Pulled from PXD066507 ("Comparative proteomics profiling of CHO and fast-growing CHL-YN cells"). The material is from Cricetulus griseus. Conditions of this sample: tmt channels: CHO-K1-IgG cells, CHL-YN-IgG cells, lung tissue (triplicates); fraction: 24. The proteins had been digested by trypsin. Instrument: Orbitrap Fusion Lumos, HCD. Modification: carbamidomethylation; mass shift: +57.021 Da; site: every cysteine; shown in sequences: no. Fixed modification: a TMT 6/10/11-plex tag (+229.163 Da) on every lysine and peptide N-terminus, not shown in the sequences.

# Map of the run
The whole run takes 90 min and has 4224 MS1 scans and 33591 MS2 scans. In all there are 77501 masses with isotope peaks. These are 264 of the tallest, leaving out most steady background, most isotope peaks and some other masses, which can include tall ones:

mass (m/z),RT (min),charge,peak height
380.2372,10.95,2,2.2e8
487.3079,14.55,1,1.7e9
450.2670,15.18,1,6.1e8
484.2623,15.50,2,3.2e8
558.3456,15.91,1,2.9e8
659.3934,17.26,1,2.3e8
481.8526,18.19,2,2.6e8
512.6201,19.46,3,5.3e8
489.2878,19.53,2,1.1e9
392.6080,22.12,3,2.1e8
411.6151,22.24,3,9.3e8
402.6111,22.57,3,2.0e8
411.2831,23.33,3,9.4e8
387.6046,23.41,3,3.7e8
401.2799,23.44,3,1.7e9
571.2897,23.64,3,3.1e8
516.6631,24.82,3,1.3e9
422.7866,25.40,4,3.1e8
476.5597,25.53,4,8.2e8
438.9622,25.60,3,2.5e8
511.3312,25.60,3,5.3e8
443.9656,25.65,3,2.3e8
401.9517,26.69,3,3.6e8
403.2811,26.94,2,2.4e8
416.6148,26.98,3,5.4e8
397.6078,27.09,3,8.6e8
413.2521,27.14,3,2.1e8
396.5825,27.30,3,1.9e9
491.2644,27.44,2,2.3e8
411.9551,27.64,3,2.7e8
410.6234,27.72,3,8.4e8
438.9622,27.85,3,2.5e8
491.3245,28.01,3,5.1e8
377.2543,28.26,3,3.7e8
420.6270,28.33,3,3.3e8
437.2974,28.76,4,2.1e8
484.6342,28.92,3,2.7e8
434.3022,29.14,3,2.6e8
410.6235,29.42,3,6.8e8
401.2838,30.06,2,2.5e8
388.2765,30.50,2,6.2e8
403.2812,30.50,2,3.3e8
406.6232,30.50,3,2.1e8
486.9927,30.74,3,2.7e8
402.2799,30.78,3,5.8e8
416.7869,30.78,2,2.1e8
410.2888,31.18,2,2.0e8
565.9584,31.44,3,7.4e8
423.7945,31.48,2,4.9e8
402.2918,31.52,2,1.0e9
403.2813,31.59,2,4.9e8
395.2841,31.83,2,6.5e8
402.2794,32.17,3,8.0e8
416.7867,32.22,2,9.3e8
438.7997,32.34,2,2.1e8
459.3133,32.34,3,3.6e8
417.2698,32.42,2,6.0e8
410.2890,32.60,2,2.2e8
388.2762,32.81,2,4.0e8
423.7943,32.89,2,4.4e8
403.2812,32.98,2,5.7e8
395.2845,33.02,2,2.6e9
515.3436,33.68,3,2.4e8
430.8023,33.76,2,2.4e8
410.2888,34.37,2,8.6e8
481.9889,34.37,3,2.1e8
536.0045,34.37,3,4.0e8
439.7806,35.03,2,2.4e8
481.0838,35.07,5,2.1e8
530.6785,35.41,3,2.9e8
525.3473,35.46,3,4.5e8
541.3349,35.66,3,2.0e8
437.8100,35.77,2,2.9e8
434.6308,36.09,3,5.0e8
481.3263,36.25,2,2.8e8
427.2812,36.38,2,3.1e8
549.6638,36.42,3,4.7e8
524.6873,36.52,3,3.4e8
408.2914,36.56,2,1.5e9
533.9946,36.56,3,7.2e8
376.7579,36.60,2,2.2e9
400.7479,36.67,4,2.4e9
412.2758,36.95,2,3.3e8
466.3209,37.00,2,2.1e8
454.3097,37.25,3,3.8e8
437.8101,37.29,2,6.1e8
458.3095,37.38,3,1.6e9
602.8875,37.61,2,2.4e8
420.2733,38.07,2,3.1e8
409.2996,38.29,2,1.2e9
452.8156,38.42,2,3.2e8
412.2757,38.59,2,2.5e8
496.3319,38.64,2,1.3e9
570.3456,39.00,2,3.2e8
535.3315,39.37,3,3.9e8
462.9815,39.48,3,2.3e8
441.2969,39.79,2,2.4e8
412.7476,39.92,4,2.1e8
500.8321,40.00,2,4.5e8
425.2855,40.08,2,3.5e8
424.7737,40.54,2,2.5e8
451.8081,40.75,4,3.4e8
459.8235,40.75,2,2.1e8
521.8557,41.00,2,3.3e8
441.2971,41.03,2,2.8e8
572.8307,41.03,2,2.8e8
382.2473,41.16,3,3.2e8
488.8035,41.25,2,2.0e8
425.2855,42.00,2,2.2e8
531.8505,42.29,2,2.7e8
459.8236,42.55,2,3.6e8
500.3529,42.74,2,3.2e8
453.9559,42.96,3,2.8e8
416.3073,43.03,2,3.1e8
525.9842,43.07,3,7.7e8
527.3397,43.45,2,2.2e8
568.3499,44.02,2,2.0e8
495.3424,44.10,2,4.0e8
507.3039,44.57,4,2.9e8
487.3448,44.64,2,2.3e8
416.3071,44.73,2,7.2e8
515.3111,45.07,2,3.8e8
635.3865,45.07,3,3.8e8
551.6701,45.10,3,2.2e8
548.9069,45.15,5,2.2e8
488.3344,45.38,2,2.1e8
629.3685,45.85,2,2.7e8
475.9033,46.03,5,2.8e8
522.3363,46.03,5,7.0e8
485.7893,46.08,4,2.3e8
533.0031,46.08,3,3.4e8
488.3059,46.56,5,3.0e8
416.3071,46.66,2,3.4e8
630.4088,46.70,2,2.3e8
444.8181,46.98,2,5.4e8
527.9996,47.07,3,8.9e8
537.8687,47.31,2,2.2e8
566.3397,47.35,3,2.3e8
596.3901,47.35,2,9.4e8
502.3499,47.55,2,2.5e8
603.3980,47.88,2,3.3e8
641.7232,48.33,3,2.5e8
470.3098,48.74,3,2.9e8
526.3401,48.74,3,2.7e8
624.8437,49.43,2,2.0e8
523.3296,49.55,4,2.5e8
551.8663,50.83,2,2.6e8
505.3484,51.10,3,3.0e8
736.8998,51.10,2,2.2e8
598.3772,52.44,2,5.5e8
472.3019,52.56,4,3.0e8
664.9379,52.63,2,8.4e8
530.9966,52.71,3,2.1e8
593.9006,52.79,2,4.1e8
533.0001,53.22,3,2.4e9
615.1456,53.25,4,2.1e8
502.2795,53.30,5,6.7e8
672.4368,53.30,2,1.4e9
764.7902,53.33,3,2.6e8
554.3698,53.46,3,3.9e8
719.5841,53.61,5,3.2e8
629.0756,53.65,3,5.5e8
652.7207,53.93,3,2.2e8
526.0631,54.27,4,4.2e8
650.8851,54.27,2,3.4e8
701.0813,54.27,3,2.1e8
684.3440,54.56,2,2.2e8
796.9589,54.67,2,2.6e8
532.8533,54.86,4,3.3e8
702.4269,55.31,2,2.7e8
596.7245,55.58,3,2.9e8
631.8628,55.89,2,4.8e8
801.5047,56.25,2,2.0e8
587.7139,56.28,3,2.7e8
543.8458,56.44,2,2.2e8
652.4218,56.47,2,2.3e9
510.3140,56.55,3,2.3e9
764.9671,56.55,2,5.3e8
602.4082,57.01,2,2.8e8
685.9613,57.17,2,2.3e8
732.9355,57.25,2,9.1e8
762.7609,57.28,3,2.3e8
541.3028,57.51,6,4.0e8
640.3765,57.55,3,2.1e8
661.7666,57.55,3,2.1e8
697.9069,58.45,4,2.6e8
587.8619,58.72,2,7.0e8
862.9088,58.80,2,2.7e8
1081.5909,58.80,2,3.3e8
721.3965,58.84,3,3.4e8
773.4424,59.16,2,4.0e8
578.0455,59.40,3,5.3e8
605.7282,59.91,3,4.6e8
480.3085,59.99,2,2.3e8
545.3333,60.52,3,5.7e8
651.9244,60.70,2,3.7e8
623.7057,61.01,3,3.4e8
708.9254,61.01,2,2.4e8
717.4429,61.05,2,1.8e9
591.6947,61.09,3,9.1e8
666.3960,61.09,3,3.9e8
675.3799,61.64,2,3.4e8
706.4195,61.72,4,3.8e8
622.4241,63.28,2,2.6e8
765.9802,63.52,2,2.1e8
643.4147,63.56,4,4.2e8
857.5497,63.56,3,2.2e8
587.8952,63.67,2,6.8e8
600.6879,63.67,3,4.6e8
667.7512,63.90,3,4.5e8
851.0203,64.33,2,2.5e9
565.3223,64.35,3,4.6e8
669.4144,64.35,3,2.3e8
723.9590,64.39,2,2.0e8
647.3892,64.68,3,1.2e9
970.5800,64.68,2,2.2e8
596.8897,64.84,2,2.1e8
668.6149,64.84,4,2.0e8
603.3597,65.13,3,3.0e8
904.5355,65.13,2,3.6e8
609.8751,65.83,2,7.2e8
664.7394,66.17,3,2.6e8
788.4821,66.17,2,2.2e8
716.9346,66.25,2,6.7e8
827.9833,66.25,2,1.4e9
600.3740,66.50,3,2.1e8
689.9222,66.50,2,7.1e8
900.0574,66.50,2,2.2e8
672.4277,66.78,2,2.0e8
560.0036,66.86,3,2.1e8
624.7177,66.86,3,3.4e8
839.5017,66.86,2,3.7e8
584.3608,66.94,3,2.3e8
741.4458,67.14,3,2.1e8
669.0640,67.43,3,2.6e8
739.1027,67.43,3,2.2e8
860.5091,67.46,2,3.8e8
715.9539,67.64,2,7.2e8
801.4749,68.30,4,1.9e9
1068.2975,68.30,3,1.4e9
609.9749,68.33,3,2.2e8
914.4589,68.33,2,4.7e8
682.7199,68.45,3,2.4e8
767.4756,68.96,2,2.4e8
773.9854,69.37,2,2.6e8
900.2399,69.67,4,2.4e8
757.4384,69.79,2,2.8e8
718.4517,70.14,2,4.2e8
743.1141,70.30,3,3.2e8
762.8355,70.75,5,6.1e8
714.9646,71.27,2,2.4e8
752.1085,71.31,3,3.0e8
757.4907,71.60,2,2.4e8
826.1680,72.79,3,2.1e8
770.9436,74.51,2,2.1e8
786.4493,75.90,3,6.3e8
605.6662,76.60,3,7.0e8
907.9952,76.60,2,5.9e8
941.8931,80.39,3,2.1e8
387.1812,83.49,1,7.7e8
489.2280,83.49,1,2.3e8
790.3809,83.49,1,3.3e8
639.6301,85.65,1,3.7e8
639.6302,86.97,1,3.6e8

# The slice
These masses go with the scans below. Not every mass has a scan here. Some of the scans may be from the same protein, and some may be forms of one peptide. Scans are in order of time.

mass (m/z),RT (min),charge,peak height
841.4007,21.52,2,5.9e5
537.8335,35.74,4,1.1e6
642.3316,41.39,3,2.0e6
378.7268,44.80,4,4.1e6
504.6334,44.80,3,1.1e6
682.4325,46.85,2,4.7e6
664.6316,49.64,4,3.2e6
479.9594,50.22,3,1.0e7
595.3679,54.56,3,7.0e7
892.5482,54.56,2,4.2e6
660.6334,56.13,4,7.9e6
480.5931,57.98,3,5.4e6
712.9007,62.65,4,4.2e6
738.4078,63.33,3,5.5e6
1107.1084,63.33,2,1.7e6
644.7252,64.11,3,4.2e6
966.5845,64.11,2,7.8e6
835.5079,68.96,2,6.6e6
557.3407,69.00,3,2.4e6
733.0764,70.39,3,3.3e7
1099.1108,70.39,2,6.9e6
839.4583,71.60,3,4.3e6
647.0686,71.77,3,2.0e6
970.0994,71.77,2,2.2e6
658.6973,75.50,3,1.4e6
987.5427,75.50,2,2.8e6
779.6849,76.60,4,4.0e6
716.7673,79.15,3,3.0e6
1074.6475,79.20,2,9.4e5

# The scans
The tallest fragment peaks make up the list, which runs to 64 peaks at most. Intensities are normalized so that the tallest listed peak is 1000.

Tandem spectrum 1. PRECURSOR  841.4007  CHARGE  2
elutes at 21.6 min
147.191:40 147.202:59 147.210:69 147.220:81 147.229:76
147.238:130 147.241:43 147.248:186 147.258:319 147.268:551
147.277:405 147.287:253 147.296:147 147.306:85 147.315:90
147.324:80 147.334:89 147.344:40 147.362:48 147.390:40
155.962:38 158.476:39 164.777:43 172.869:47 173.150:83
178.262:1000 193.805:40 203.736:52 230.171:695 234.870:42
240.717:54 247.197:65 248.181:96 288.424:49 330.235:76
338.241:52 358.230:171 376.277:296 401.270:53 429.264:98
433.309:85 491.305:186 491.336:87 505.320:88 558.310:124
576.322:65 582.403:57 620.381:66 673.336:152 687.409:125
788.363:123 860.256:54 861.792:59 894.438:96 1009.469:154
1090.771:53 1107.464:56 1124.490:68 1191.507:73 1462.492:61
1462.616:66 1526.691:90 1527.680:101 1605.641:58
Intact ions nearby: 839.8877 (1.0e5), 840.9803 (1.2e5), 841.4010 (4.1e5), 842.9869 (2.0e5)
Marked peaks: 230.171 = tag ion | 330.235 = a1 | 358.230 = b1 | 376.277 = y1 | 401.270 = a2 | 429.264 = b2 | 491.305 = y2 | 558.310 = b3 | 673.336 = b4 | 788.363 = b5 | 894.438 = y6 | 1009.469 = y7 | 1107.464 = y8-NH3 | 1124.490 = y8 | 1191.507 = b9
Top hit: QAEN[+0.9840]DSSNDDK
How sure: 99%
Source protein: Serrate RNA effector molecule homolog (Srrt, A0A8C2QCB9)

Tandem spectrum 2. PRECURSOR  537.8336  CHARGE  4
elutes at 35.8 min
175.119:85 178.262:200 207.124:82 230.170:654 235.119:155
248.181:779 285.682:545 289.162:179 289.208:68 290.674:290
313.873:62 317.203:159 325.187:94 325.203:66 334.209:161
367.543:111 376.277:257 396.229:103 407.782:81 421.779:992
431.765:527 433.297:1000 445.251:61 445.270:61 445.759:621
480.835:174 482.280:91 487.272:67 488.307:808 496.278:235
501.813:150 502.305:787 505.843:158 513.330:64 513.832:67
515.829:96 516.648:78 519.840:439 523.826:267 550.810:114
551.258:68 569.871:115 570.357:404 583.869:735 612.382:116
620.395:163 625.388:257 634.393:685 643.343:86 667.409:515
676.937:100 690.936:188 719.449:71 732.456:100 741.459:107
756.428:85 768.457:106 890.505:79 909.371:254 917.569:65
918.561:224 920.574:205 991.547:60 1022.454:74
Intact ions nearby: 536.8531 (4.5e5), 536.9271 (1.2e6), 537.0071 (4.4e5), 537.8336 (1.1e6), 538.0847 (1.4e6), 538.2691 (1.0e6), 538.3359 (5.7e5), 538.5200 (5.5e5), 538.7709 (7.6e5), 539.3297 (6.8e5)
Marked peaks: 207.124 = PH-CO internal | 230.170 = tag ion | 235.119 = PH internal | 285.682 = y3++ | 289.208 = a1 | 317.203 = b1 | 325.187 = PVQ internal | 334.209 = y4++ | 376.277 = y1 | 421.779 = b4++ | 433.297 = y2 | 519.840 = b6++ | 570.357 = y3 | 583.869 = b7++ | 625.388 = b8-H2O++ | 634.393 = b8++ | 667.409 = y4 | 690.936 = b9++ | 732.456 = b10-H2O++ | 741.459 = b10++ | 768.457 = y5
Top hit: SPAKPVQTITPHGK
How sure: 99%
Source protein: Syntaxin-binding protein 5 (Stxbp5, A0A9J7FHM4)

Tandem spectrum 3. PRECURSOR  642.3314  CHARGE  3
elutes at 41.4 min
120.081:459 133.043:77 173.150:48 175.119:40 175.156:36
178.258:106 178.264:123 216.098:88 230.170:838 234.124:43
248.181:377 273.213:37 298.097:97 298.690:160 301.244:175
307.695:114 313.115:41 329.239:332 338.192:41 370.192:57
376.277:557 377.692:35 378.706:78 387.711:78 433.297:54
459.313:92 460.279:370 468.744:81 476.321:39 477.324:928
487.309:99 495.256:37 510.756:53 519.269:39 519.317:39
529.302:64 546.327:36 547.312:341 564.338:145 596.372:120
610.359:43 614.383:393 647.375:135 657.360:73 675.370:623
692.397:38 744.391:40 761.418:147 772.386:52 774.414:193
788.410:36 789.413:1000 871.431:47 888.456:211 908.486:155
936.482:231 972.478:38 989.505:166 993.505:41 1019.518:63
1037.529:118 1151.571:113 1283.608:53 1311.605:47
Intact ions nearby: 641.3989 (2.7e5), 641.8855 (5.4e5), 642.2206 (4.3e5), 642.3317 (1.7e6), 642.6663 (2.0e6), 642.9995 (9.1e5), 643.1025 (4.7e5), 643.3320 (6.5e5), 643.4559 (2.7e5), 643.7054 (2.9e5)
Marked peaks: 120.081 = imm. F | 133.043 = imm. C(cam) | 216.098 = SQ internal | 230.170 = tag ion | 298.097 = CH internal | 298.690 = y3-H2O++ | 301.244 = a1 | 307.695 = y3++ | 329.239 = b1 | 376.277 = y1 | 378.706 = y4-H2O++ | 387.711 = y4++ | 459.313 = y2-H2O | 460.279 = b2 | 477.324 = y2 | 495.256 = y6++ | 519.317 = a3 | 529.302 = b3-H2O | 547.312 = b3 | 596.372 = y3-H2O | 614.383 = y3 | 647.375 = a4 | 657.360 = b4-H2O | 675.370 = b4 | 761.418 = a5 | 772.386 = b5-NH3 | 774.414 = y4 | 789.413 = b5 | 871.431 = y5-NH3 | 888.456 = y5 | 908.486 = a6 | 936.482 = b6 | 972.478 = y6-NH3 | 989.505 = y6 | 1019.518 = b7-H2O | 1037.529 = b7 | 1151.571 = b8 | 1283.608 = a9 | 1311.605 = b9
Top hit: VMSQNFTNCHTK
How sure: 99%
Source protein: Ras GTPase-activating protein-binding protein 1 (G3bp1, A0A9J7JVX0)

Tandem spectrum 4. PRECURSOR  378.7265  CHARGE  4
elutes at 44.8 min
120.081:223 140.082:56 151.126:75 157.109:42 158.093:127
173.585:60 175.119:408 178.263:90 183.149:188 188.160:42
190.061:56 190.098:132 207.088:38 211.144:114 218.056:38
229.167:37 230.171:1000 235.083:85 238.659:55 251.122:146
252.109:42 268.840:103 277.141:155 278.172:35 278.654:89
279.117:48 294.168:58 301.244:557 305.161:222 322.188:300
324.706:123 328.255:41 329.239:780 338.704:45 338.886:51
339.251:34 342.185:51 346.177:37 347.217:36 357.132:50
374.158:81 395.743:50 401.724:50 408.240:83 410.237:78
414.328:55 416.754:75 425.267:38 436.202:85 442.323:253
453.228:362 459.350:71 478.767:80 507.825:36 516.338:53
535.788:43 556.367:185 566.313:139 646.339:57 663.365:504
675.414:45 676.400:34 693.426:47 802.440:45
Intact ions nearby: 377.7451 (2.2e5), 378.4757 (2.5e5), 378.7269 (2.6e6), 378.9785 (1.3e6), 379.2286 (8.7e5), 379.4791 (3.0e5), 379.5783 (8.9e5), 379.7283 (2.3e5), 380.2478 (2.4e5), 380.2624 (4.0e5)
Marked peaks: 120.081 = imm. F | 157.109 = y1-H2O | 158.093 = y1-NH3 | 175.119 = y1 | 183.149 = PI-CO internal | 211.144 = PI internal | 230.171 = tag ion | 251.122 = MF-CO internal | 252.109 = NH internal | 279.117 = MF internal | 294.168 = HR internal | 301.244 = a1 | 305.161 = y2-NH3 | 322.188 = y2 | 329.239 = b1 | 338.704 = b4-NH3++ | 342.185 = PIM internal | 347.217 = b4++ | 401.724 = y6-NH3++ | 410.237 = y6++ | 414.328 = a2 | 416.754 = b5-NH3++ | 425.267 = b5++ | 436.202 = y3-NH3 | 442.323 = b2 | 453.228 = y3 | 478.767 = y7++ | 535.788 = y8++ | 556.367 = b3 | 566.313 = y4 | 646.339 = y5-NH3 | 663.365 = y5 | 675.414 = b4-H2O | 676.400 = b4-NH3 | 693.426 = b4 | 802.440 = y6-NH3
Top hit: VLNHRPIMFR
How sure: 99%
Source protein: Ras GTPase-activating protein-binding protein 1 (G3bp1, A0A9J7JVX0)

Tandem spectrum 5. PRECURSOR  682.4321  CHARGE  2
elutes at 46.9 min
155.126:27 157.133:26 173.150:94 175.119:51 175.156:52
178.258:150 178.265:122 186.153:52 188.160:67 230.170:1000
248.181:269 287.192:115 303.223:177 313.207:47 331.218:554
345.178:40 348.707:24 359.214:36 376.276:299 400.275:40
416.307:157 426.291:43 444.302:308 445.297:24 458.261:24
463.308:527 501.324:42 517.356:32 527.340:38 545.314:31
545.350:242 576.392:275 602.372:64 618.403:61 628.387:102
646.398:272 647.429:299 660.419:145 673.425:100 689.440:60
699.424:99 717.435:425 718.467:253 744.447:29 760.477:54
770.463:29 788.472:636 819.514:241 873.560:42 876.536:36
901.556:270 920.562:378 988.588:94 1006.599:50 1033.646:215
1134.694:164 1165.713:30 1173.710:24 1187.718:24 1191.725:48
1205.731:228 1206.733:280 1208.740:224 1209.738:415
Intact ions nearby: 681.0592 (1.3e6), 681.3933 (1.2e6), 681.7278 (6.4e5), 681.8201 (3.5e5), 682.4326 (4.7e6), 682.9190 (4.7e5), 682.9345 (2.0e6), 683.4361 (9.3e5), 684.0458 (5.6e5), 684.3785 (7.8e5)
Marked peaks: 230.170 = tag ion | 303.223 = a1 | 331.218 = b1 | 345.178 = TTAA internal | 376.276 = y1 | 416.307 = a2 | 426.291 = b2-H2O | 444.302 = b2 | 445.297 = y2-H2O | 463.308 = y2 | 517.356 = a3 | 527.340 = b3-H2O | 545.350 = b3 | 576.392 = y3 | 618.403 = a4 | 628.387 = b4-H2O | 646.398 = b4 | 647.429 = y4 | 673.425 = p-H2O++ | 689.440 = a5 | 699.424 = b5-H2O | 717.435 = b5 | 718.467 = y5 | 760.477 = a6 | 770.463 = b6-H2O | 788.472 = b6 | 819.514 = y6 | 873.560 = a7 | 901.556 = b7 | 920.562 = y7 | 988.588 = b8 | 1033.646 = y8
Top hit: TITTAAISK
How sure: 99%
Source protein: Diphosphomevalonate decarboxylase (Mvd, A0A9J7JLG9)

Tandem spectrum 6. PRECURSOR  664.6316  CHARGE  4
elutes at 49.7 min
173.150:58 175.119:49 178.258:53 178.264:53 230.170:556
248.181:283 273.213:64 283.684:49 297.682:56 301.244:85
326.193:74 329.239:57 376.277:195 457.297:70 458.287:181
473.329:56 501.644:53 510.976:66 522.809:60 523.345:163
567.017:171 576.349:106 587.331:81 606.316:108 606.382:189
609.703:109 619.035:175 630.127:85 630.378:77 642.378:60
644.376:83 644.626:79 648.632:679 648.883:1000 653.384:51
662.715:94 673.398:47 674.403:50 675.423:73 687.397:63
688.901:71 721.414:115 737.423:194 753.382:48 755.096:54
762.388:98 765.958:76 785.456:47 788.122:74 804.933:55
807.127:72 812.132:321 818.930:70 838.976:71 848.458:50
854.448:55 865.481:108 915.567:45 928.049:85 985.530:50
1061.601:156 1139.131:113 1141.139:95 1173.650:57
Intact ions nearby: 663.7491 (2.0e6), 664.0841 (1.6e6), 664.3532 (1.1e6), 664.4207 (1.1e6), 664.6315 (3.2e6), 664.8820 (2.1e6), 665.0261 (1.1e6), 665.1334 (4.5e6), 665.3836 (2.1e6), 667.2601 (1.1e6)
Marked peaks: 230.170 = tag ion | 301.244 = a1 | 329.239 = b1 | 376.277 = y1 | 458.287 = b4++ | 510.976 = b7+++ | 522.809 = b5++ | 523.345 = y2 | 576.349 = b9+++ | 587.331 = b6++ | 606.382 = y3-CH4SO | 619.035 = b10+++ | 648.632 = p-CH4SO++++ | 648.883 = p-CH4SO++++ isotope | 662.715 = b11+++ | 737.423 = y4-CH4SO | 765.958 = b7++ | 865.481 = y5-CH4SO | 915.567 = b4 | 928.049 = b10++ | 1061.601 = y7-CH4SO | 1173.650 = b6
Top hit: VNKDEEKPVQMM[+15.9949]FK
How sure: 50%
Lower-ranked matches: VNKDEEKPVQM[+15.9949]MFK (45%)
The site of the modification is ambiguous.
Source protein: Serpin B6 (LOC100760352, A0A8C2M7B0)

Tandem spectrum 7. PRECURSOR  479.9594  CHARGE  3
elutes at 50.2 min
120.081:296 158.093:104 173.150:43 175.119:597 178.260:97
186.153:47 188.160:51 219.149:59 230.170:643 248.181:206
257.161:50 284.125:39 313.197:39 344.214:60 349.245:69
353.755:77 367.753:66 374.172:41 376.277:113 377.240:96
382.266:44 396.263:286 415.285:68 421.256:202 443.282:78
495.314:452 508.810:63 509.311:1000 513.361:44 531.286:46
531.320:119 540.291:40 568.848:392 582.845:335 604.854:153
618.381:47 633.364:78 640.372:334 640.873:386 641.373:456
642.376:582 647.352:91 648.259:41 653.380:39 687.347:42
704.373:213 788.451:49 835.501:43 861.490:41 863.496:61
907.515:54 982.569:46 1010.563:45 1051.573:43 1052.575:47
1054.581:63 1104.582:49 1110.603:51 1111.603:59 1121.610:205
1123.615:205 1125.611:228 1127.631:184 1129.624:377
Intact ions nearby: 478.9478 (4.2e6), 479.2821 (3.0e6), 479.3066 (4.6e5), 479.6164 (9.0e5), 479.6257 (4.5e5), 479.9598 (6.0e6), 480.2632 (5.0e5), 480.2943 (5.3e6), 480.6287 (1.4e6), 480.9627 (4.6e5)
Marked peaks: 120.081 = imm. F | 158.093 = y1-NH3 | 175.119 = y1 | 230.170 = tag ion | 257.161 = y2-NH3 | 284.125 = GPE internal | 349.245 = a1 | 367.753 = b2++ | 374.172 = PEF internal | 377.240 = b1 | 396.263 = b3++ | 421.256 = y3 | 509.311 = b5++ | 531.320 = y7++ | 582.845 = b6++ | 647.352 = y5 | 687.347 = y6-NH3 | 704.373 = y6
Top hit: FKGPEFVR
How sure: 99%
Source protein: Serrate RNA effector molecule homolog (Srrt, A0A8C2QCB9)

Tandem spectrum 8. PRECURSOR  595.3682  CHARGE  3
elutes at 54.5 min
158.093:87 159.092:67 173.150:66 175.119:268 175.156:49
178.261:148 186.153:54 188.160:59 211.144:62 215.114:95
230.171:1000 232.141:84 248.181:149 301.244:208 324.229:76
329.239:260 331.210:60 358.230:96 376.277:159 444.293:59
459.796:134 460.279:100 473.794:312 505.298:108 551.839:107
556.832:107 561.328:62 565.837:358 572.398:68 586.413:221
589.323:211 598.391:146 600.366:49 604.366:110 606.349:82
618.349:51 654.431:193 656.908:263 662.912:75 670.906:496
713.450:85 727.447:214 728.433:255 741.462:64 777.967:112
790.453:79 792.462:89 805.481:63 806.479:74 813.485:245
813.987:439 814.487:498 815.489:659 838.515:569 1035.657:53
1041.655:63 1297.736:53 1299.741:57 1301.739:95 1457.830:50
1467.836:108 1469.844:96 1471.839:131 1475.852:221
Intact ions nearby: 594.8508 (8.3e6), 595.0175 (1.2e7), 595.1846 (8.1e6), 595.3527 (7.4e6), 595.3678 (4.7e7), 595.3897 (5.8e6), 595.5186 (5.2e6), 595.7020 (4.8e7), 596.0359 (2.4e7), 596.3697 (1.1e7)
Marked peaks: 158.093 = y1-NH3 | 175.119 = y1 | 211.144 = PL internal | 215.114 = y2-NH3 | 230.171 = tag ion | 232.141 = y2 | 301.244 = a1 | 324.229 = PLL internal | 329.239 = b1 | 331.210 = y3 | 444.293 = y4 | 460.279 = b2 | 473.794 = b4++ | 556.832 = b6-H2O++ | 561.328 = a3 | 565.837 = b6++ | 589.323 = b3 | 598.391 = y9++ | 618.349 = MEK internal | 654.431 = y6 | 662.912 = y10++ | 670.906 = b8++ | 727.447 = b9++ | 728.433 = y11++ | 741.462 = y7 | 838.515 = y8
Top hit: VMEKPSPLLVGR
How sure: 99%
Source protein: Ras GTPase-activating protein-binding protein 1 (G3bp1, A0A9J7JVX0)

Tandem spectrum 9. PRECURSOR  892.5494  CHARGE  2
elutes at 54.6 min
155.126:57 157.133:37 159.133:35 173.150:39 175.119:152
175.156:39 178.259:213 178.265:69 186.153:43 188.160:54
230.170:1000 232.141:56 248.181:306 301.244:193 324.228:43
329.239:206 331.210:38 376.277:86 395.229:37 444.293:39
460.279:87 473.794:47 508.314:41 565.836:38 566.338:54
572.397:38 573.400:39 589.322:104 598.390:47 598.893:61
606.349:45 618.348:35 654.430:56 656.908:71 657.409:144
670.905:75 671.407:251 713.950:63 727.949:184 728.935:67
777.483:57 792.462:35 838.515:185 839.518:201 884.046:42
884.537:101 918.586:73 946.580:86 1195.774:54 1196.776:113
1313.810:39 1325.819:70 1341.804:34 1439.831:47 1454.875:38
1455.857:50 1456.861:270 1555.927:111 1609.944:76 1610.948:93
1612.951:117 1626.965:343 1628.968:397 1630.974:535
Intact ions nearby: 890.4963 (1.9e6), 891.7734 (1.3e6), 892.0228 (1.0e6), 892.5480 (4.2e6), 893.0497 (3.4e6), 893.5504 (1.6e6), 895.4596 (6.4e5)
The same neutral mass as scan 8, in a different charge state and at about the same time. The peaks in common include that scan's b8++, y1, y2, y3, y4, y6, y8 and y9++.
Marked peaks: 175.119 = y1 | 230.170 = tag ion | 232.141 = y2 | 301.244 = a1 | 324.228 = PLL internal | 329.239 = b1 | 331.210 = y3 | 395.229 = PSPL internal | 444.293 = y4 | 460.279 = b2 | 508.314 = PSPLL internal | 565.836 = b6++ | 566.338 = b6++ isotope | 589.322 = b3 | 598.390 = y9++ | 598.893 = y9++ isotope | 618.348 = MEK internal | 654.430 = y6 | 670.905 = b8++ | 838.515 = y8 | 918.586 = a4 | 946.580 = b4 | 1195.774 = y9 | 1455.857 = y11
Top hit: VMEKPSPLLVGR
How sure: 99%
Source protein: Ras GTPase-activating protein-binding protein 1 (G3bp1, A0A9J7JVX0)

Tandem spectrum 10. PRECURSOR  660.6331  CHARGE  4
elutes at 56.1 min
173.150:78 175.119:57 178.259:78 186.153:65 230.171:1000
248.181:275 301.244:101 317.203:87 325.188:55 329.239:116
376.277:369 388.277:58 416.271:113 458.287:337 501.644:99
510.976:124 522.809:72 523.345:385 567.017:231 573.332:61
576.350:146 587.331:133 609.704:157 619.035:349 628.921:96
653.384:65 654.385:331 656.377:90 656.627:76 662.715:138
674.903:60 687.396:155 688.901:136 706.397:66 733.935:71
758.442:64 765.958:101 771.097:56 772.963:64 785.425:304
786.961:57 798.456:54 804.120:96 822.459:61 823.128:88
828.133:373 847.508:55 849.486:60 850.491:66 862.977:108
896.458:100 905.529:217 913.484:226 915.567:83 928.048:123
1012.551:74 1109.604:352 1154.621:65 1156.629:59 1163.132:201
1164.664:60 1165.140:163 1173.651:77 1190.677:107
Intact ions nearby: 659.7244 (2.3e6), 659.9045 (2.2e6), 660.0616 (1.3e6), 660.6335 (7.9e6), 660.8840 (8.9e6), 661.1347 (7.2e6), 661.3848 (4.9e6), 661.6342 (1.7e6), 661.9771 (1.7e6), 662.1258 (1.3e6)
Marked peaks: 230.171 = tag ion | 301.244 = a1 | 325.188 = PVQ internal | 329.239 = b1 | 376.277 = y1 | 458.287 = b4++ | 510.976 = b7+++ | 522.809 = b5++ | 523.345 = y2 | 576.350 = b9+++ | 587.331 = b6++ | 619.035 = b10+++ | 654.385 = y3 | 656.377 = p-NH3++++ | 656.627 = p-NH3++++ isotope | 662.715 = b11+++ | 706.397 = b12+++ | 733.935 = y8++ | 765.958 = b7++ | 771.097 = y13+++ | 785.425 = y4 | 798.456 = y9++ | 862.977 = y10++ | 896.458 = y5-NH3 | 913.484 = y5 | 915.567 = b4 | 928.048 = b10++ | 1012.551 = y6 | 1109.604 = y7 | 1156.629 = b6-NH3 | 1173.651 = b6
Top hit: VNKDEEKPVQMMFK
How sure: 99%
Source protein: Serpin B6 (LOC100760352, A0A8C2M7B0)

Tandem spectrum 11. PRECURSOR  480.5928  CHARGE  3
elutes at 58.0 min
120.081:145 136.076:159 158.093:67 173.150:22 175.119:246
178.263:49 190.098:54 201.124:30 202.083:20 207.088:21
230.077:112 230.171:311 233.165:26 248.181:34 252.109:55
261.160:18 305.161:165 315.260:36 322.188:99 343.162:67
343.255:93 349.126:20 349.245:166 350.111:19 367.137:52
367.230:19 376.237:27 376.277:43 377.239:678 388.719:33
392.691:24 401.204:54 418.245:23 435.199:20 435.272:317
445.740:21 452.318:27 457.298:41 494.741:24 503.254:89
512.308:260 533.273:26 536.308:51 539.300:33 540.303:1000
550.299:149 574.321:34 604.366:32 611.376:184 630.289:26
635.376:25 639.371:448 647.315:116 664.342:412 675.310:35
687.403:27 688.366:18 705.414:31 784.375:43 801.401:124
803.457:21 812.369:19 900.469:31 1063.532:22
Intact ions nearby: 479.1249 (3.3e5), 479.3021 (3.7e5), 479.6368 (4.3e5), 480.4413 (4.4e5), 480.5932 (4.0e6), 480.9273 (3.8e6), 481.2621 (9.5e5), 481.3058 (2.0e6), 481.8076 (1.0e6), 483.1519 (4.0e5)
Marked peaks: 120.081 = imm. F | 136.076 = imm. Y | 158.093 = y1-NH3 | 175.119 = y1 | 202.083 = ND-CO internal | 230.077 = ND internal | 230.171 = tag ion | 233.165 = IF-CO internal | 252.109 = HN internal | 261.160 = IF internal | 305.161 = y2-NH3 | 322.188 = y2 | 343.162 = NDI internal | 349.245 = a1 | 367.137 = HND internal | 377.239 = b1 | 388.719 = b4++ | 392.691 = y6-NH3++ | 401.204 = y6++ | 418.245 = y3-NH3 | 435.272 = y3 | 445.740 = b5++ | 494.741 = b6-NH3++ | 503.254 = b6++ | 512.308 = a2 | 533.273 = y4-NH3 | 540.303 = b2 | 550.299 = y4 | 611.376 = a3 | 639.371 = b3 | 647.315 = y5-NH3 | 664.342 = y5 | 784.375 = y6-NH3 | 801.401 = y6 | 900.469 = y7 | 1063.532 = y8
Top hit: FYVHNDIFR
How sure: 99%
Source protein: Ras GTPase-activating protein-binding protein 1 (G3bp1, A0A9J7JVX0)

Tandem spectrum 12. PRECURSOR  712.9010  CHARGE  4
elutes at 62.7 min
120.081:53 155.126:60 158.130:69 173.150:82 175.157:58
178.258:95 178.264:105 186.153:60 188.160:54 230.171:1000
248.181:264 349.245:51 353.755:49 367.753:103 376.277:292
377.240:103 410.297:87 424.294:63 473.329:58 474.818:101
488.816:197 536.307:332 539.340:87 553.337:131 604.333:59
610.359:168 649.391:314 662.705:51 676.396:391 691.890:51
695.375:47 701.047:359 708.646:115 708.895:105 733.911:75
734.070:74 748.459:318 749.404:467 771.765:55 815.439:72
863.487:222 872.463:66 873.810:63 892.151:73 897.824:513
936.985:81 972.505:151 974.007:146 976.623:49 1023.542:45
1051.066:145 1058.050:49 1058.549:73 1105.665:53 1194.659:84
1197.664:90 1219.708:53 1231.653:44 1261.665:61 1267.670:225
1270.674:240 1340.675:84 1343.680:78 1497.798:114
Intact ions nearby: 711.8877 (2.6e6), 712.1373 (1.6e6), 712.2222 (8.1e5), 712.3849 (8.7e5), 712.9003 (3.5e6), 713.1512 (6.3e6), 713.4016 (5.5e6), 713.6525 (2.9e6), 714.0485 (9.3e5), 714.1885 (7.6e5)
Marked peaks: 120.081 = imm. F | 230.171 = tag ion | 349.245 = a1 | 367.753 = b2++ | 376.277 = y1 | 377.240 = b1 | 424.294 = b3++ | 488.816 = b4++ | 536.307 = y2 | 553.337 = b5++ | 604.333 = DMK internal | 610.359 = b6++ | 649.391 = y3 | 662.705 = b10+++ | 676.396 = y7++ | 691.890 = b7++ | 701.047 = b11+++ | 708.646 = p-NH3++++ | 708.895 = p-NH3++++ isotope | 733.911 = y8++ | 734.070 = b12+++ | 748.459 = y4 | 749.404 = b8++ | 771.765 = b13+++ | 815.439 = y9++ | 863.487 = y5 | 872.463 = y10++ | 936.985 = y11++ | 976.623 = b4 | 1051.066 = b11++ | 1058.050 = y13++ | 1058.549 = y13++ isotope | 1105.665 = b5 | 1219.708 = b6 | 1497.798 = b8
Top hit: FKLEENYDMKDVLCK
How sure: 99%
Source protein: Serpin B6 (LOC100760352, A0A8C2M7B0)

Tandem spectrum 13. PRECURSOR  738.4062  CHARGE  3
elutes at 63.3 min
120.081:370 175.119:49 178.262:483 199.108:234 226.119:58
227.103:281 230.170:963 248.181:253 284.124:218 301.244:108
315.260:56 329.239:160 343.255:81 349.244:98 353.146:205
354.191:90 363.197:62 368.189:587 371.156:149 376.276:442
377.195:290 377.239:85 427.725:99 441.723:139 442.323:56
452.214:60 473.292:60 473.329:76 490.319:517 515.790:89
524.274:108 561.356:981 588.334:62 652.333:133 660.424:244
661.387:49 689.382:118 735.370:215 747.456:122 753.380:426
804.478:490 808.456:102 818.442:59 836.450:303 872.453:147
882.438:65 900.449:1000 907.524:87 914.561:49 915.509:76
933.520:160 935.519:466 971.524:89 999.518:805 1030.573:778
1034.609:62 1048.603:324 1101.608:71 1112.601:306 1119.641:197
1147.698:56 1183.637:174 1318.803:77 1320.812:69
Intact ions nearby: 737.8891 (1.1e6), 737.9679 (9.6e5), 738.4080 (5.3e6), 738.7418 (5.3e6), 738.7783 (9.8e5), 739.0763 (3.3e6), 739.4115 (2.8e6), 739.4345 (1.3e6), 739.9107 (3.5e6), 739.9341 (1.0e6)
Marked peaks: 120.081 = imm. F | 199.108 = PE-CO internal | 227.103 = PE internal | 230.170 = tag ion | 284.124 = PEG internal | 349.244 = a1 | 371.156 = PEGS internal | 376.276 = y1 | 377.239 = b1 | 473.292 = y2-NH3 | 490.319 = y2 | 515.790 = y8++ | 524.274 = b2 | 561.356 = y3 | 588.334 = b3-CH4SO | 652.333 = b3 | 660.424 = y4 | 689.382 = b4-CH4SO | 735.370 = b4-H2O | 747.456 = y5 | 753.380 = b4 | 804.478 = y6 | 836.450 = b5-CH4SO | 872.453 = a5 | 882.438 = b5-H2O | 900.449 = b5 | 915.509 = y7-H2O | 933.520 = y7 | 935.519 = b6-CH4SO | 971.524 = a6 | 999.518 = b6 | 1030.573 = y8 | 1048.603 = b7-CH4SO | 1101.608 = y9 | 1112.601 = b7 | 1119.641 = b8-CH4SO | 1183.637 = b8
Top hit: FM[+15.9949]QTFVLAPEGSVANK
How sure: 99%
Source protein: Ras GTPase-activating protein-binding protein 1 (G3bp1, A0A9J7JVX0)

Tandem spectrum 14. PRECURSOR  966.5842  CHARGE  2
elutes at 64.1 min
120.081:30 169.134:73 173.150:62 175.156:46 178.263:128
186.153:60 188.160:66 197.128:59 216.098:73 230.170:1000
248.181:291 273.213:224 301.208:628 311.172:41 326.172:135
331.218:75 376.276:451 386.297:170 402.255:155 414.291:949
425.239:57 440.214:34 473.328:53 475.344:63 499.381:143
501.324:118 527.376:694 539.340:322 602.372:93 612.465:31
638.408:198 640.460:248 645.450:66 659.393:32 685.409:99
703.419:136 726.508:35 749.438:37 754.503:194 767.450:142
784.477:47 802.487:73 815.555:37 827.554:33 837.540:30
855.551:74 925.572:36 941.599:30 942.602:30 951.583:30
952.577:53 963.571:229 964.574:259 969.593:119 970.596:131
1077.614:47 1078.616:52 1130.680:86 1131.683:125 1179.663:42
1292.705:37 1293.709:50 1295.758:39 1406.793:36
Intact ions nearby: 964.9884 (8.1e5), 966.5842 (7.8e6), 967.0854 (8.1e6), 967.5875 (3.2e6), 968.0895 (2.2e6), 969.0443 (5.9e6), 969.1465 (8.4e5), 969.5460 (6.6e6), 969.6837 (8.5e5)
Marked peaks: 169.134 = PV-CO internal | 197.128 = PV internal | 216.098 = NT internal | 230.170 = tag ion | 273.213 = a1 | 301.208 = b1 | 311.172 = NPV internal | 326.172 = PVE internal | 376.276 = y1 | 386.297 = a2 | 414.291 = b2 | 425.239 = PVEV internal | 440.214 = NPVE internal | 499.381 = a3 | 527.376 = b3 | 539.340 = y2 | 612.465 = a4 | 638.408 = y3 | 640.460 = b4 | 726.508 = a5 | 749.438 = y4-H2O | 754.503 = b5 | 767.450 = y4 | 827.554 = a6 | 837.540 = b6-H2O | 855.551 = b6 | 941.599 = a7 | 942.602 = a7 isotope | 951.583 = b7-H2O | 963.571 = y6 | 964.574 = y6 isotope | 969.593 = b7 | 970.596 = b7 isotope | 1077.614 = y7 | 1078.616 = y7 isotope | 1292.705 = y9 | 1293.709 = y9 isotope
Top hit: ALIINTNPVEVYK
How sure: 99%
Source protein: IQ motif containing GTPase activating protein 2 (Iqgap2, A0A8C2MQW5)

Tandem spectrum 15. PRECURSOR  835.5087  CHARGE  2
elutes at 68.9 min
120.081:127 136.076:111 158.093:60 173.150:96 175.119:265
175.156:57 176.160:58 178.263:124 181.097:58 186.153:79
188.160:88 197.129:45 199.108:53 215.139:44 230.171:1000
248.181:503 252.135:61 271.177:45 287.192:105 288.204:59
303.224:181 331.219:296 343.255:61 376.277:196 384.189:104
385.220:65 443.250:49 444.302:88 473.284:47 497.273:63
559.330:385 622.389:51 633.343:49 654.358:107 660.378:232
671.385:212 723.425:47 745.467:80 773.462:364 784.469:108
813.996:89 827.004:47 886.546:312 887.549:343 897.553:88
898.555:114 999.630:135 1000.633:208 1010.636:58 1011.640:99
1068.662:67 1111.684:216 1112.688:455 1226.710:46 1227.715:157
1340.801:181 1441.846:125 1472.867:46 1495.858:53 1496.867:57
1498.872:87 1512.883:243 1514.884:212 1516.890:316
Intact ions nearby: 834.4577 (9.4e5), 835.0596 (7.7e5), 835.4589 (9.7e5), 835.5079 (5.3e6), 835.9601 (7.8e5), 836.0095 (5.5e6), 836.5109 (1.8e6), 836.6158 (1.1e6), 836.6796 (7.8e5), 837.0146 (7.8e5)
Marked peaks: 158.093 = y1-NH3 | 175.119 = y1 | 230.171 = tag ion | 271.177 = y2-NH3 | 288.204 = y2 | 303.224 = a1 | 331.219 = b1 | 384.189 = PTAN internal | 385.220 = y3-NH3 | 443.250 = LDTL internal | 444.302 = b2 | 473.284 = y4 | 497.273 = PTANI internal | 559.330 = b3 | 654.358 = y6-NH3 | 660.378 = b4 | 671.385 = y6 | 745.467 = a5 | 773.462 = b5 | 784.469 = y7 | 886.546 = b6 | 887.549 = b6 isotope | 897.553 = y8 | 999.630 = b7 | 1010.636 = y9 | 1111.684 = y10 | 1226.710 = y11
Top hit: TLDTLLLPTANIR
How sure: 99%
Source protein: IQ motif containing GTPase activating protein 2 (Iqgap2, A0A8C2MQW5)

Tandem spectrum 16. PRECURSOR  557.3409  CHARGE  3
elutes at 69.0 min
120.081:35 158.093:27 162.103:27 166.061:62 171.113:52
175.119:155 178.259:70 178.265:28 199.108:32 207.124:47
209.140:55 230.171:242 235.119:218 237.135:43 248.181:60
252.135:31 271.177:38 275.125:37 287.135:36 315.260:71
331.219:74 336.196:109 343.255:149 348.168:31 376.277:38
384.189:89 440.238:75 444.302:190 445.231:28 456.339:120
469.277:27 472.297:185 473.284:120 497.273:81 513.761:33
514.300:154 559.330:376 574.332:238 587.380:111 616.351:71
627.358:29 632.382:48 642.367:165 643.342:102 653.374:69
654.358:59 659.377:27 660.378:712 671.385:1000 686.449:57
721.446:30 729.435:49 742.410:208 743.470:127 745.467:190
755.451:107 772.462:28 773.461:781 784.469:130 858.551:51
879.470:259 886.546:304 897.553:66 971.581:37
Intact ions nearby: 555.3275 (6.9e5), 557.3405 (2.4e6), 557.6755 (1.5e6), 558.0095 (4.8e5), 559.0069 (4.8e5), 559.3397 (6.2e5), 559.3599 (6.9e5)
Same neutral mass as scan 15, in a different charge state and at about the same time. Recurring here: that scan's b4, b5, b6, y1, y4, y6, y7 and y8.
Marked peaks: 158.093 = y1-NH3 | 171.113 = PT-CO internal | 175.119 = y1 | 199.108 = PT internal | 230.171 = tag ion | 271.177 = y2-NH3 | 287.135 = TAN internal | 331.219 = b1 | 336.196 = y6++ | 384.189 = PTAN internal | 444.302 = b2 | 473.284 = y4 | 497.273 = PTANI internal | 559.330 = b3 | 574.332 = y5 | 632.382 = a4 | 642.367 = b4-H2O | 653.374 = y6-H2O | 654.358 = y6-NH3 | 660.378 = b4 | 671.385 = y6 | 745.467 = a5 | 755.451 = b5-H2O | 773.461 = b5 | 784.469 = y7 | 858.551 = a6 | 886.546 = b6 | 897.553 = y8
Top hit: TLDTLLLPTANIR
How sure: 99%
Source protein: IQ motif containing GTPase activating protein 2 (Iqgap2, A0A8C2MQW5)

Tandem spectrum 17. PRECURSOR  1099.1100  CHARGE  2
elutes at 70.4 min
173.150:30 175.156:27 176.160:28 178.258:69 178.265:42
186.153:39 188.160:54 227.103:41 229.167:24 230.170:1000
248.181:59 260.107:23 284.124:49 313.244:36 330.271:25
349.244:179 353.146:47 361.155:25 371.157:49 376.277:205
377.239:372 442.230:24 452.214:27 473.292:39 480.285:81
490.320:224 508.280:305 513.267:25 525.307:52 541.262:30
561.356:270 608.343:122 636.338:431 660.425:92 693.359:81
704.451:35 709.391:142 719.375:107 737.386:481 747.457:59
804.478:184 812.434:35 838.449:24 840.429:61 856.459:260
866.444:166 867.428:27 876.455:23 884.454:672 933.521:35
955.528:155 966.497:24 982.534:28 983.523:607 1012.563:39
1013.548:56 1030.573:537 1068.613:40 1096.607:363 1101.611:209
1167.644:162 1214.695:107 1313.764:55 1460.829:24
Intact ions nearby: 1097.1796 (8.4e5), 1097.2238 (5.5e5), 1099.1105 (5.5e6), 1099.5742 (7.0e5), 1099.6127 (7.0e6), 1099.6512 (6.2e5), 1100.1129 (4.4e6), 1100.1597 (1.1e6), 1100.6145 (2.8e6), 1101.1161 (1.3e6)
Relative to scan 13, the neutral mass is about 15.99 Da lighter. The peaks in common include that scan's y2, y3, y4, y5, y6, y7, y8 and y9. Shifted by that mass: scan 13's b2 to 508.280, b3 to 636.338, b4 to 737.386, b5 to 884.454, b6 to 983.523.
Marked peaks: 227.103 = PE internal | 230.170 = tag ion | 260.107 = MQ internal | 284.124 = PEG internal | 349.244 = a1 | 361.155 = MQT internal | 371.157 = PEGS internal | 376.277 = y1 | 377.239 = b1 | 473.292 = y2-NH3 | 480.285 = a2 | 490.320 = y2 | 508.280 = b2 | 541.262 = PEGSVA internal | 561.356 = y3 | 608.343 = a3 | 636.338 = b3 | 660.425 = y4 | 709.391 = a4 | 719.375 = b4-H2O | 737.386 = b4 | 747.457 = y5 | 804.478 = y6 | 856.459 = a5 | 866.444 = b5-H2O | 867.428 = b5-NH3 | 884.454 = b5 | 933.521 = y7 | 955.528 = a6 | 966.497 = b6-NH3 | 983.523 = b6 | 1012.563 = y8-H2O | 1013.548 = y8-NH3 | 1030.573 = y8 | 1068.613 = a7 | 1096.607 = b7 | 1101.611 = y9 | 1167.644 = b8 | 1214.695 = y10 | 1313.764 = y11 | 1460.829 = y12
Top hit: FMQTFVLAPEGSVANK
How sure: 99%
Source protein: Ras GTPase-activating protein-binding protein 1 (G3bp1, A0A9J7JVX0)

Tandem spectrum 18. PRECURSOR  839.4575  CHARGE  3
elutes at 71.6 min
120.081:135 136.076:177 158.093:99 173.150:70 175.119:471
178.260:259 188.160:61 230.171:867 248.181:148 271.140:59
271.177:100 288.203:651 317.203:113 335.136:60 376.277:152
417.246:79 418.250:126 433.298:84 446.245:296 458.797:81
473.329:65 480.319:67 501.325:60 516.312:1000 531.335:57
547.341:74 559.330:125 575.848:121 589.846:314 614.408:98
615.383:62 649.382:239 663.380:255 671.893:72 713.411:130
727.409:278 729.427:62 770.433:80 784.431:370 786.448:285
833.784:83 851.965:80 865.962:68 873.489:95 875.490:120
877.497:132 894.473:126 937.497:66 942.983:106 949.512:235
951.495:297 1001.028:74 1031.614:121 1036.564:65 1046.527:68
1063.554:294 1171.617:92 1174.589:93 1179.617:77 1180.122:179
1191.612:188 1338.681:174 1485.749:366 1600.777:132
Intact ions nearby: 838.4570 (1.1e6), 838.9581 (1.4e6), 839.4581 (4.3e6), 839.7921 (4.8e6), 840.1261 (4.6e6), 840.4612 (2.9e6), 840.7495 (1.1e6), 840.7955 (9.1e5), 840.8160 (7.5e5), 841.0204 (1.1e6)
Marked peaks: 120.081 = imm. F | 136.076 = imm. Y | 158.093 = y1-NH3 | 175.119 = y1 | 230.171 = tag ion | 271.140 = GNV internal | 271.177 = y2-NH3 | 288.203 = y2 | 317.203 = b1 | 335.136 = NYG internal | 417.246 = y3 | 418.250 = a2 | 446.245 = b2 | 458.797 = b4++ | 516.312 = y4 | 531.335 = a3 | 559.330 = b3 | 589.846 = b6++ | 615.383 = y5 | 663.380 = b7++ | 727.409 = b8++ | 729.427 = y6 | 784.431 = b9++ | 786.448 = y7 | 833.784 = p-NH3+++ | 865.962 = b10++ | 894.473 = b11++ | 942.983 = b12-NH3++ | 949.512 = y8 | 951.495 = b12++ | 1001.028 = b13++ | 1031.614 = b5 | 1046.527 = y9-NH3 | 1063.554 = y9 | 1171.617 = b16++ | 1174.589 = y10-NH3 | 1191.612 = y10 | 1338.681 = y11 | 1485.749 = y12 | 1600.777 = y13
Top hit: SELKDFFQNYGNVVELR
How sure: 99%
Source protein: Ras GTPase-activating protein-binding protein 1 (G3bp1, A0A9J7JVX0)

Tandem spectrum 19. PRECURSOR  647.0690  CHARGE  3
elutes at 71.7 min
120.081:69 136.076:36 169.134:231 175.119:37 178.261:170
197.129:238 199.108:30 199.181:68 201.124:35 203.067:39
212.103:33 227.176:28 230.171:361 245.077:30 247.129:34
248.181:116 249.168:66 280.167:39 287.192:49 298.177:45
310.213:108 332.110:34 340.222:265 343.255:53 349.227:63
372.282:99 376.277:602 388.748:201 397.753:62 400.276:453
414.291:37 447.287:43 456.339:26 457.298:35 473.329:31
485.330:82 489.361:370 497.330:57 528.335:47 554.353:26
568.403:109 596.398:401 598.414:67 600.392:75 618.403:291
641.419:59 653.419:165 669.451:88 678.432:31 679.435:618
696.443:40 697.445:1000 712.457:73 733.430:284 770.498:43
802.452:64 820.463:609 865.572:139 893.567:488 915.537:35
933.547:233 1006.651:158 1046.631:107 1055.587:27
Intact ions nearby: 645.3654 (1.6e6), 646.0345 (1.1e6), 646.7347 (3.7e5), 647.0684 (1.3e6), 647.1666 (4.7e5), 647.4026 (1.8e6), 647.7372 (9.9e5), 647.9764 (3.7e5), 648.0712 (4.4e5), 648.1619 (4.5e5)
Marked peaks: 169.134 = PV-CO internal | 197.129 = PV internal | 199.108 = TP internal | 199.181 = LL-CO internal | 201.124 = VT internal | 203.067 = SD internal | 227.176 = LL internal | 230.171 = tag ion | 245.077 = DE internal | 280.167 = PVT-H2O internal | 287.192 = b1 | 298.177 = PVT internal | 310.213 = LPV internal | 332.110 = SDE internal | 372.282 = a2 | 376.277 = y1 | 400.276 = b2 | 489.361 = y2 | 497.330 = b3 | 568.403 = a4 | 596.398 = b4 | 600.392 = y3-H2O | 618.403 = y3 | 669.451 = a5 | 679.435 = b5-H2O | 697.445 = b5 | 733.430 = y4 | 802.452 = y5-H2O | 820.463 = y5 | 865.572 = a7 | 893.567 = b7 | 915.537 = y6-H2O | 933.547 = y6 | 1006.651 = b8 | 1046.631 = y7
Top hit: GLPVTPVLLSDELK
How sure: 99%
Source protein: Diphosphomevalonate decarboxylase (Mvd, A0A9J7JLG9)

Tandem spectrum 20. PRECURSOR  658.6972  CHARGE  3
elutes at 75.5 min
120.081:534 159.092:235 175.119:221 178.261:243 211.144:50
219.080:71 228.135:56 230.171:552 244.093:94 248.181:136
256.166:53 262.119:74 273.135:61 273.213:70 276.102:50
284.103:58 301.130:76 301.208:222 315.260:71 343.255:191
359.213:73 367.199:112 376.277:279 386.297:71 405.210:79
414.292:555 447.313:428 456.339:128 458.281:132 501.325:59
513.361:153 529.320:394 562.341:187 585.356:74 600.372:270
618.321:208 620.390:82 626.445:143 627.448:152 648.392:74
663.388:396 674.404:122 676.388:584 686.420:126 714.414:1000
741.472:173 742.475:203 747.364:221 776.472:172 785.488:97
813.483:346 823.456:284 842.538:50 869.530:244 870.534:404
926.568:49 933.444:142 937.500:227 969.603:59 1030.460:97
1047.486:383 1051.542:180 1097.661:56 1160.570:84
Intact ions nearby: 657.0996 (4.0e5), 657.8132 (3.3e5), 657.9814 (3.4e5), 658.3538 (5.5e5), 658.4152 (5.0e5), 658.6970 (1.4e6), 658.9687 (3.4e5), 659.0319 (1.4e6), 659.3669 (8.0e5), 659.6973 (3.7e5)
Marked peaks: 120.081 = imm. F | 230.171 = tag ion | 359.213 = b1 | 376.277 = y1 | 447.313 = y2 | 458.281 = b2 | 501.325 = a3 | 529.320 = b3 | 562.341 = y3 | 648.392 = a4 | 663.388 = y4 | 676.388 = b4 | 776.472 = y5 | 823.456 = b5 | 937.500 = b6 | 1051.542 = b7
Top hit: EVAFFNNFLTDAK
How sure: 99%
Source protein: Serrate RNA effector molecule homolog (Srrt, A0A8C2QCB9)
Likely also present: AIWNVINWENVTER [z=3] - 175.119 = y1 | 405.210 = y3 | 414.292 = b2 | 600.372 = b3 | 618.321 = y5 | 714.414 = b4 | 747.364 = y6 | 813.483 = b5 | 926.568 = b6 | 933.444 = y7 | 1047.486 = y8 | 1160.570 = y9

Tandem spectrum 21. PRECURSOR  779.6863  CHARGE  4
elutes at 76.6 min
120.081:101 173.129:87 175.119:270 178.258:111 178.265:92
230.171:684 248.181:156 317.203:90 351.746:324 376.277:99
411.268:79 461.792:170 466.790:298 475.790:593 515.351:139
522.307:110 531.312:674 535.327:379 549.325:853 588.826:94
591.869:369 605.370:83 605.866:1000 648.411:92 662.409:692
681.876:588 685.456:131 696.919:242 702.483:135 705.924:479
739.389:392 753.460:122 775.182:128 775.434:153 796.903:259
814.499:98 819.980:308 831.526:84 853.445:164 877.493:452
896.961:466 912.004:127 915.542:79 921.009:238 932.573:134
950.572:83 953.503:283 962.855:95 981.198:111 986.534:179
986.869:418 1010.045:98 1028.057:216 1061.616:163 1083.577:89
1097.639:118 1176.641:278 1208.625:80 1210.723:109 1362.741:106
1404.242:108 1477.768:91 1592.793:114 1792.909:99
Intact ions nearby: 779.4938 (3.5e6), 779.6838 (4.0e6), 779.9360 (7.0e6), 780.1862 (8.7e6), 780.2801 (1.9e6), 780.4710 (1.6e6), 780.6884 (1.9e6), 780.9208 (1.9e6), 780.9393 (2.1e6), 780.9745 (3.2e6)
Marked peaks: 120.081 = imm. F | 175.119 = y1 | 230.171 = tag ion | 317.203 = b1 | 351.746 = y4++ | 411.268 = b3++ | 466.790 = y6++ | 475.790 = b4++ | 515.351 = y2-NH3 | 522.307 = y7-H2O++ | 531.312 = y7++ | 549.325 = b5++ | 588.826 = y8++ | 605.866 = b6++ | 662.409 = b7++ | 681.876 = y10++ | 685.456 = y4-NH3 | 696.919 = b8-H2O++ | 702.483 = y4 | 705.924 = b8++ | 739.389 = y11++ | 753.460 = b9-H2O++ | 775.182 = p-H2O++++ | 775.434 = p-NH3++++ | 796.903 = y12++ | 814.499 = y5-NH3 | 819.980 = b10++ | 831.526 = y5 | 853.445 = y13++ | 877.493 = b11++ | 896.961 = y14++ | 912.004 = b12-H2O++ | 915.542 = y6-NH3 | 921.009 = b12++ | 932.573 = y6 | 950.572 = b4 | 953.503 = y15++ | 981.198 = b20+++ | 1010.045 = y16++ | 1028.057 = b14++ | 1061.616 = y7 | 1083.577 = y17++ | 1097.639 = b5 | 1176.641 = y8 | 1210.723 = b6 | 1362.741 = y10 | 1477.768 = y11 | 1592.793 = y12 | 1792.909 = y14
Top hit: SFKEFLLSLDDSVDETEAVKR
How sure: 99%
Source protein: Serrate RNA effector molecule homolog (Srrt, A0A8C2QCB9)

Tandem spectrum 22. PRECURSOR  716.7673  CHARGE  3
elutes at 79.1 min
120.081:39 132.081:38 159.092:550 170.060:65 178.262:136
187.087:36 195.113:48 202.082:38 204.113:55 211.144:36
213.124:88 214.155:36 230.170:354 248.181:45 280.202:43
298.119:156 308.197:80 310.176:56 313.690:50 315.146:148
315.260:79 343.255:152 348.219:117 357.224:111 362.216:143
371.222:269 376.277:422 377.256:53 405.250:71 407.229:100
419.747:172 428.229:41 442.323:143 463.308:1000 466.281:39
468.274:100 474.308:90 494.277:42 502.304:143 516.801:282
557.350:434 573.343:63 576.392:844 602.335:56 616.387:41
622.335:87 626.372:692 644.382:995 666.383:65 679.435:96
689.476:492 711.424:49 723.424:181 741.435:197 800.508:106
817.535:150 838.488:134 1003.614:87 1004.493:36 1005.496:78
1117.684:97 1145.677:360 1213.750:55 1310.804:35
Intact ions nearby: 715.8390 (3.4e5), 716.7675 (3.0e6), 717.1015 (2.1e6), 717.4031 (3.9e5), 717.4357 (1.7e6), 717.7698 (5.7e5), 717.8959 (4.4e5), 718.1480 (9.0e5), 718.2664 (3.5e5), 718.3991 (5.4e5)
Marked peaks: 159.092 = imm. W | 195.113 = PP internal | 211.144 = PL internal | 230.170 = tag ion | 308.197 = PPL internal | 315.146 = WQ internal | 315.260 = a1 | 343.255 = b1 | 376.277 = y1 | 405.250 = PPPL internal | 428.229 = LWQ internal | 442.323 = b2 | 463.308 = y2 | 494.277 = PPLW internal | 502.304 = PPPPL internal | 557.350 = b3 | 576.392 = y3 | 616.387 = a4 | 622.335 = PPLWQ internal | 626.372 = b4-H2O | 644.382 = b4 | 689.476 = y4 | 723.424 = b5-H2O | 741.435 = b5 | 800.508 = y5-NH3 | 817.535 = y5 | 838.488 = b6 | 1003.614 = y6 | 1117.684 = a9 | 1145.677 = b9 | 1213.750 = y8 | 1310.804 = y9
Top hit: LVDSPPPPLWQLISK
How sure: 99%
Source protein: Ubiquitin-like protein 4A (Ubl4a, A0A9J7GJS3)

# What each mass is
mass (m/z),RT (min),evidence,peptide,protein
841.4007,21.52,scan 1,QAEN[+0.9840]DSSNDDK,Srrt
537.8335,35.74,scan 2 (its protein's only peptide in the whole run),SPAKPVQTITPHGK,Stxbp5 (rests on one peptide)
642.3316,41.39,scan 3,VMSQNFTNCHTK,G3bp1
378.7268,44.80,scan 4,VLNHRPIMFR,G3bp1
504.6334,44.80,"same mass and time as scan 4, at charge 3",VLNHRPIMFR,G3bp1
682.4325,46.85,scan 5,TITTAAISK,Mvd
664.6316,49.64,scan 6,VNKDEEKPVQMM[+15.9949]FK (site uncertain),Serpin B6 (A0A8C2M7B0)
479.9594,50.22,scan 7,FKGPEFVR,Srrt
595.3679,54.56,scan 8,VMEKPSPLLVGR,G3bp1
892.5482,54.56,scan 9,VMEKPSPLLVGR,G3bp1
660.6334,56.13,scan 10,VNKDEEKPVQMMFK,Serpin B6 (A0A8C2M7B0)
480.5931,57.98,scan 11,FYVHNDIFR,G3bp1
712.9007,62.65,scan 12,FKLEENYDMKDVLCK,Serpin B6 (A0A8C2M7B0)
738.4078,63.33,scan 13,FM[+15.9949]QTFVLAPEGSVANK,G3bp1
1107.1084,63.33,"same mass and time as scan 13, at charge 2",FM[+15.9949]QTFVLAPEGSVANK,G3bp1
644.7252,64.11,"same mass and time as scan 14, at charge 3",ALIINTNPVEVYK,Iqgap2
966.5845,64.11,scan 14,ALIINTNPVEVYK,Iqgap2
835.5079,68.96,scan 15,TLDTLLLPTANIR,Iqgap2
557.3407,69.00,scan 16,TLDTLLLPTANIR,Iqgap2
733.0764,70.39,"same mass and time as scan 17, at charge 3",FMQTFVLAPEGSVANK,G3bp1
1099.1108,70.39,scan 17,FMQTFVLAPEGSVANK,G3bp1
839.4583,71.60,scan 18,SELKDFFQNYGNVVELR,G3bp1
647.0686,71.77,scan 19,GLPVTPVLLSDELK,Mvd
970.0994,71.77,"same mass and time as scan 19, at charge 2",GLPVTPVLLSDELK,Mvd
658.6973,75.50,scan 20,EVAFFNNFLTDAK,Srrt
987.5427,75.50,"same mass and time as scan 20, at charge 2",EVAFFNNFLTDAK,Srrt
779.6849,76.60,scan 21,SFKEFLLSLDDSVDETEAVKR,Srrt
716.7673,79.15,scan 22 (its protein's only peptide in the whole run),LVDSPPPPLWQLISK,Ubl4a (rests on one peptide)
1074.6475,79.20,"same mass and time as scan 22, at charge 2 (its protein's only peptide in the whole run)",LVDSPPPPLWQLISK,Ubl4a (rests on one peptide)

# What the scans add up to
- Scans 1, 7, 20 and 21: 4 peptides of Serrate RNA effector molecule homolog (Srrt, A0A8C2QCB9). These scans cover residues 151-171, 314-324, 723-730 and 747-759 of its 879 residues.
- Scans 3, 4, 8, 9, 11, 13, 17 and 18: 6 peptides of Ras GTPase-activating protein-binding protein 1 (G3bp1, A0A9J7JVX0). These scans cover residues 2-13, 65-76, 108-132, 352-368 and 392-401 of its 465 residues.
- Scans 5 and 19: 2 peptides of Diphosphomevalonate decarboxylase (Mvd, A0A9J7JLG9). These scans cover residues 51-59 and 318-331 of its 376 residues.
- Scans 6, 10 and 12: 2 peptides of Serpin B6 (LOC100760352, A0A8C2M7B0). These scans cover residues 212-225 and 297-311 of its 399 residues.
- Scans 14, 15 and 16: 2 peptides of IQ motif containing GTPase activating protein 2 (Iqgap2, A0A8C2MQW5). These scans cover residues 472-484 and 997-1009 of its 1575 residues.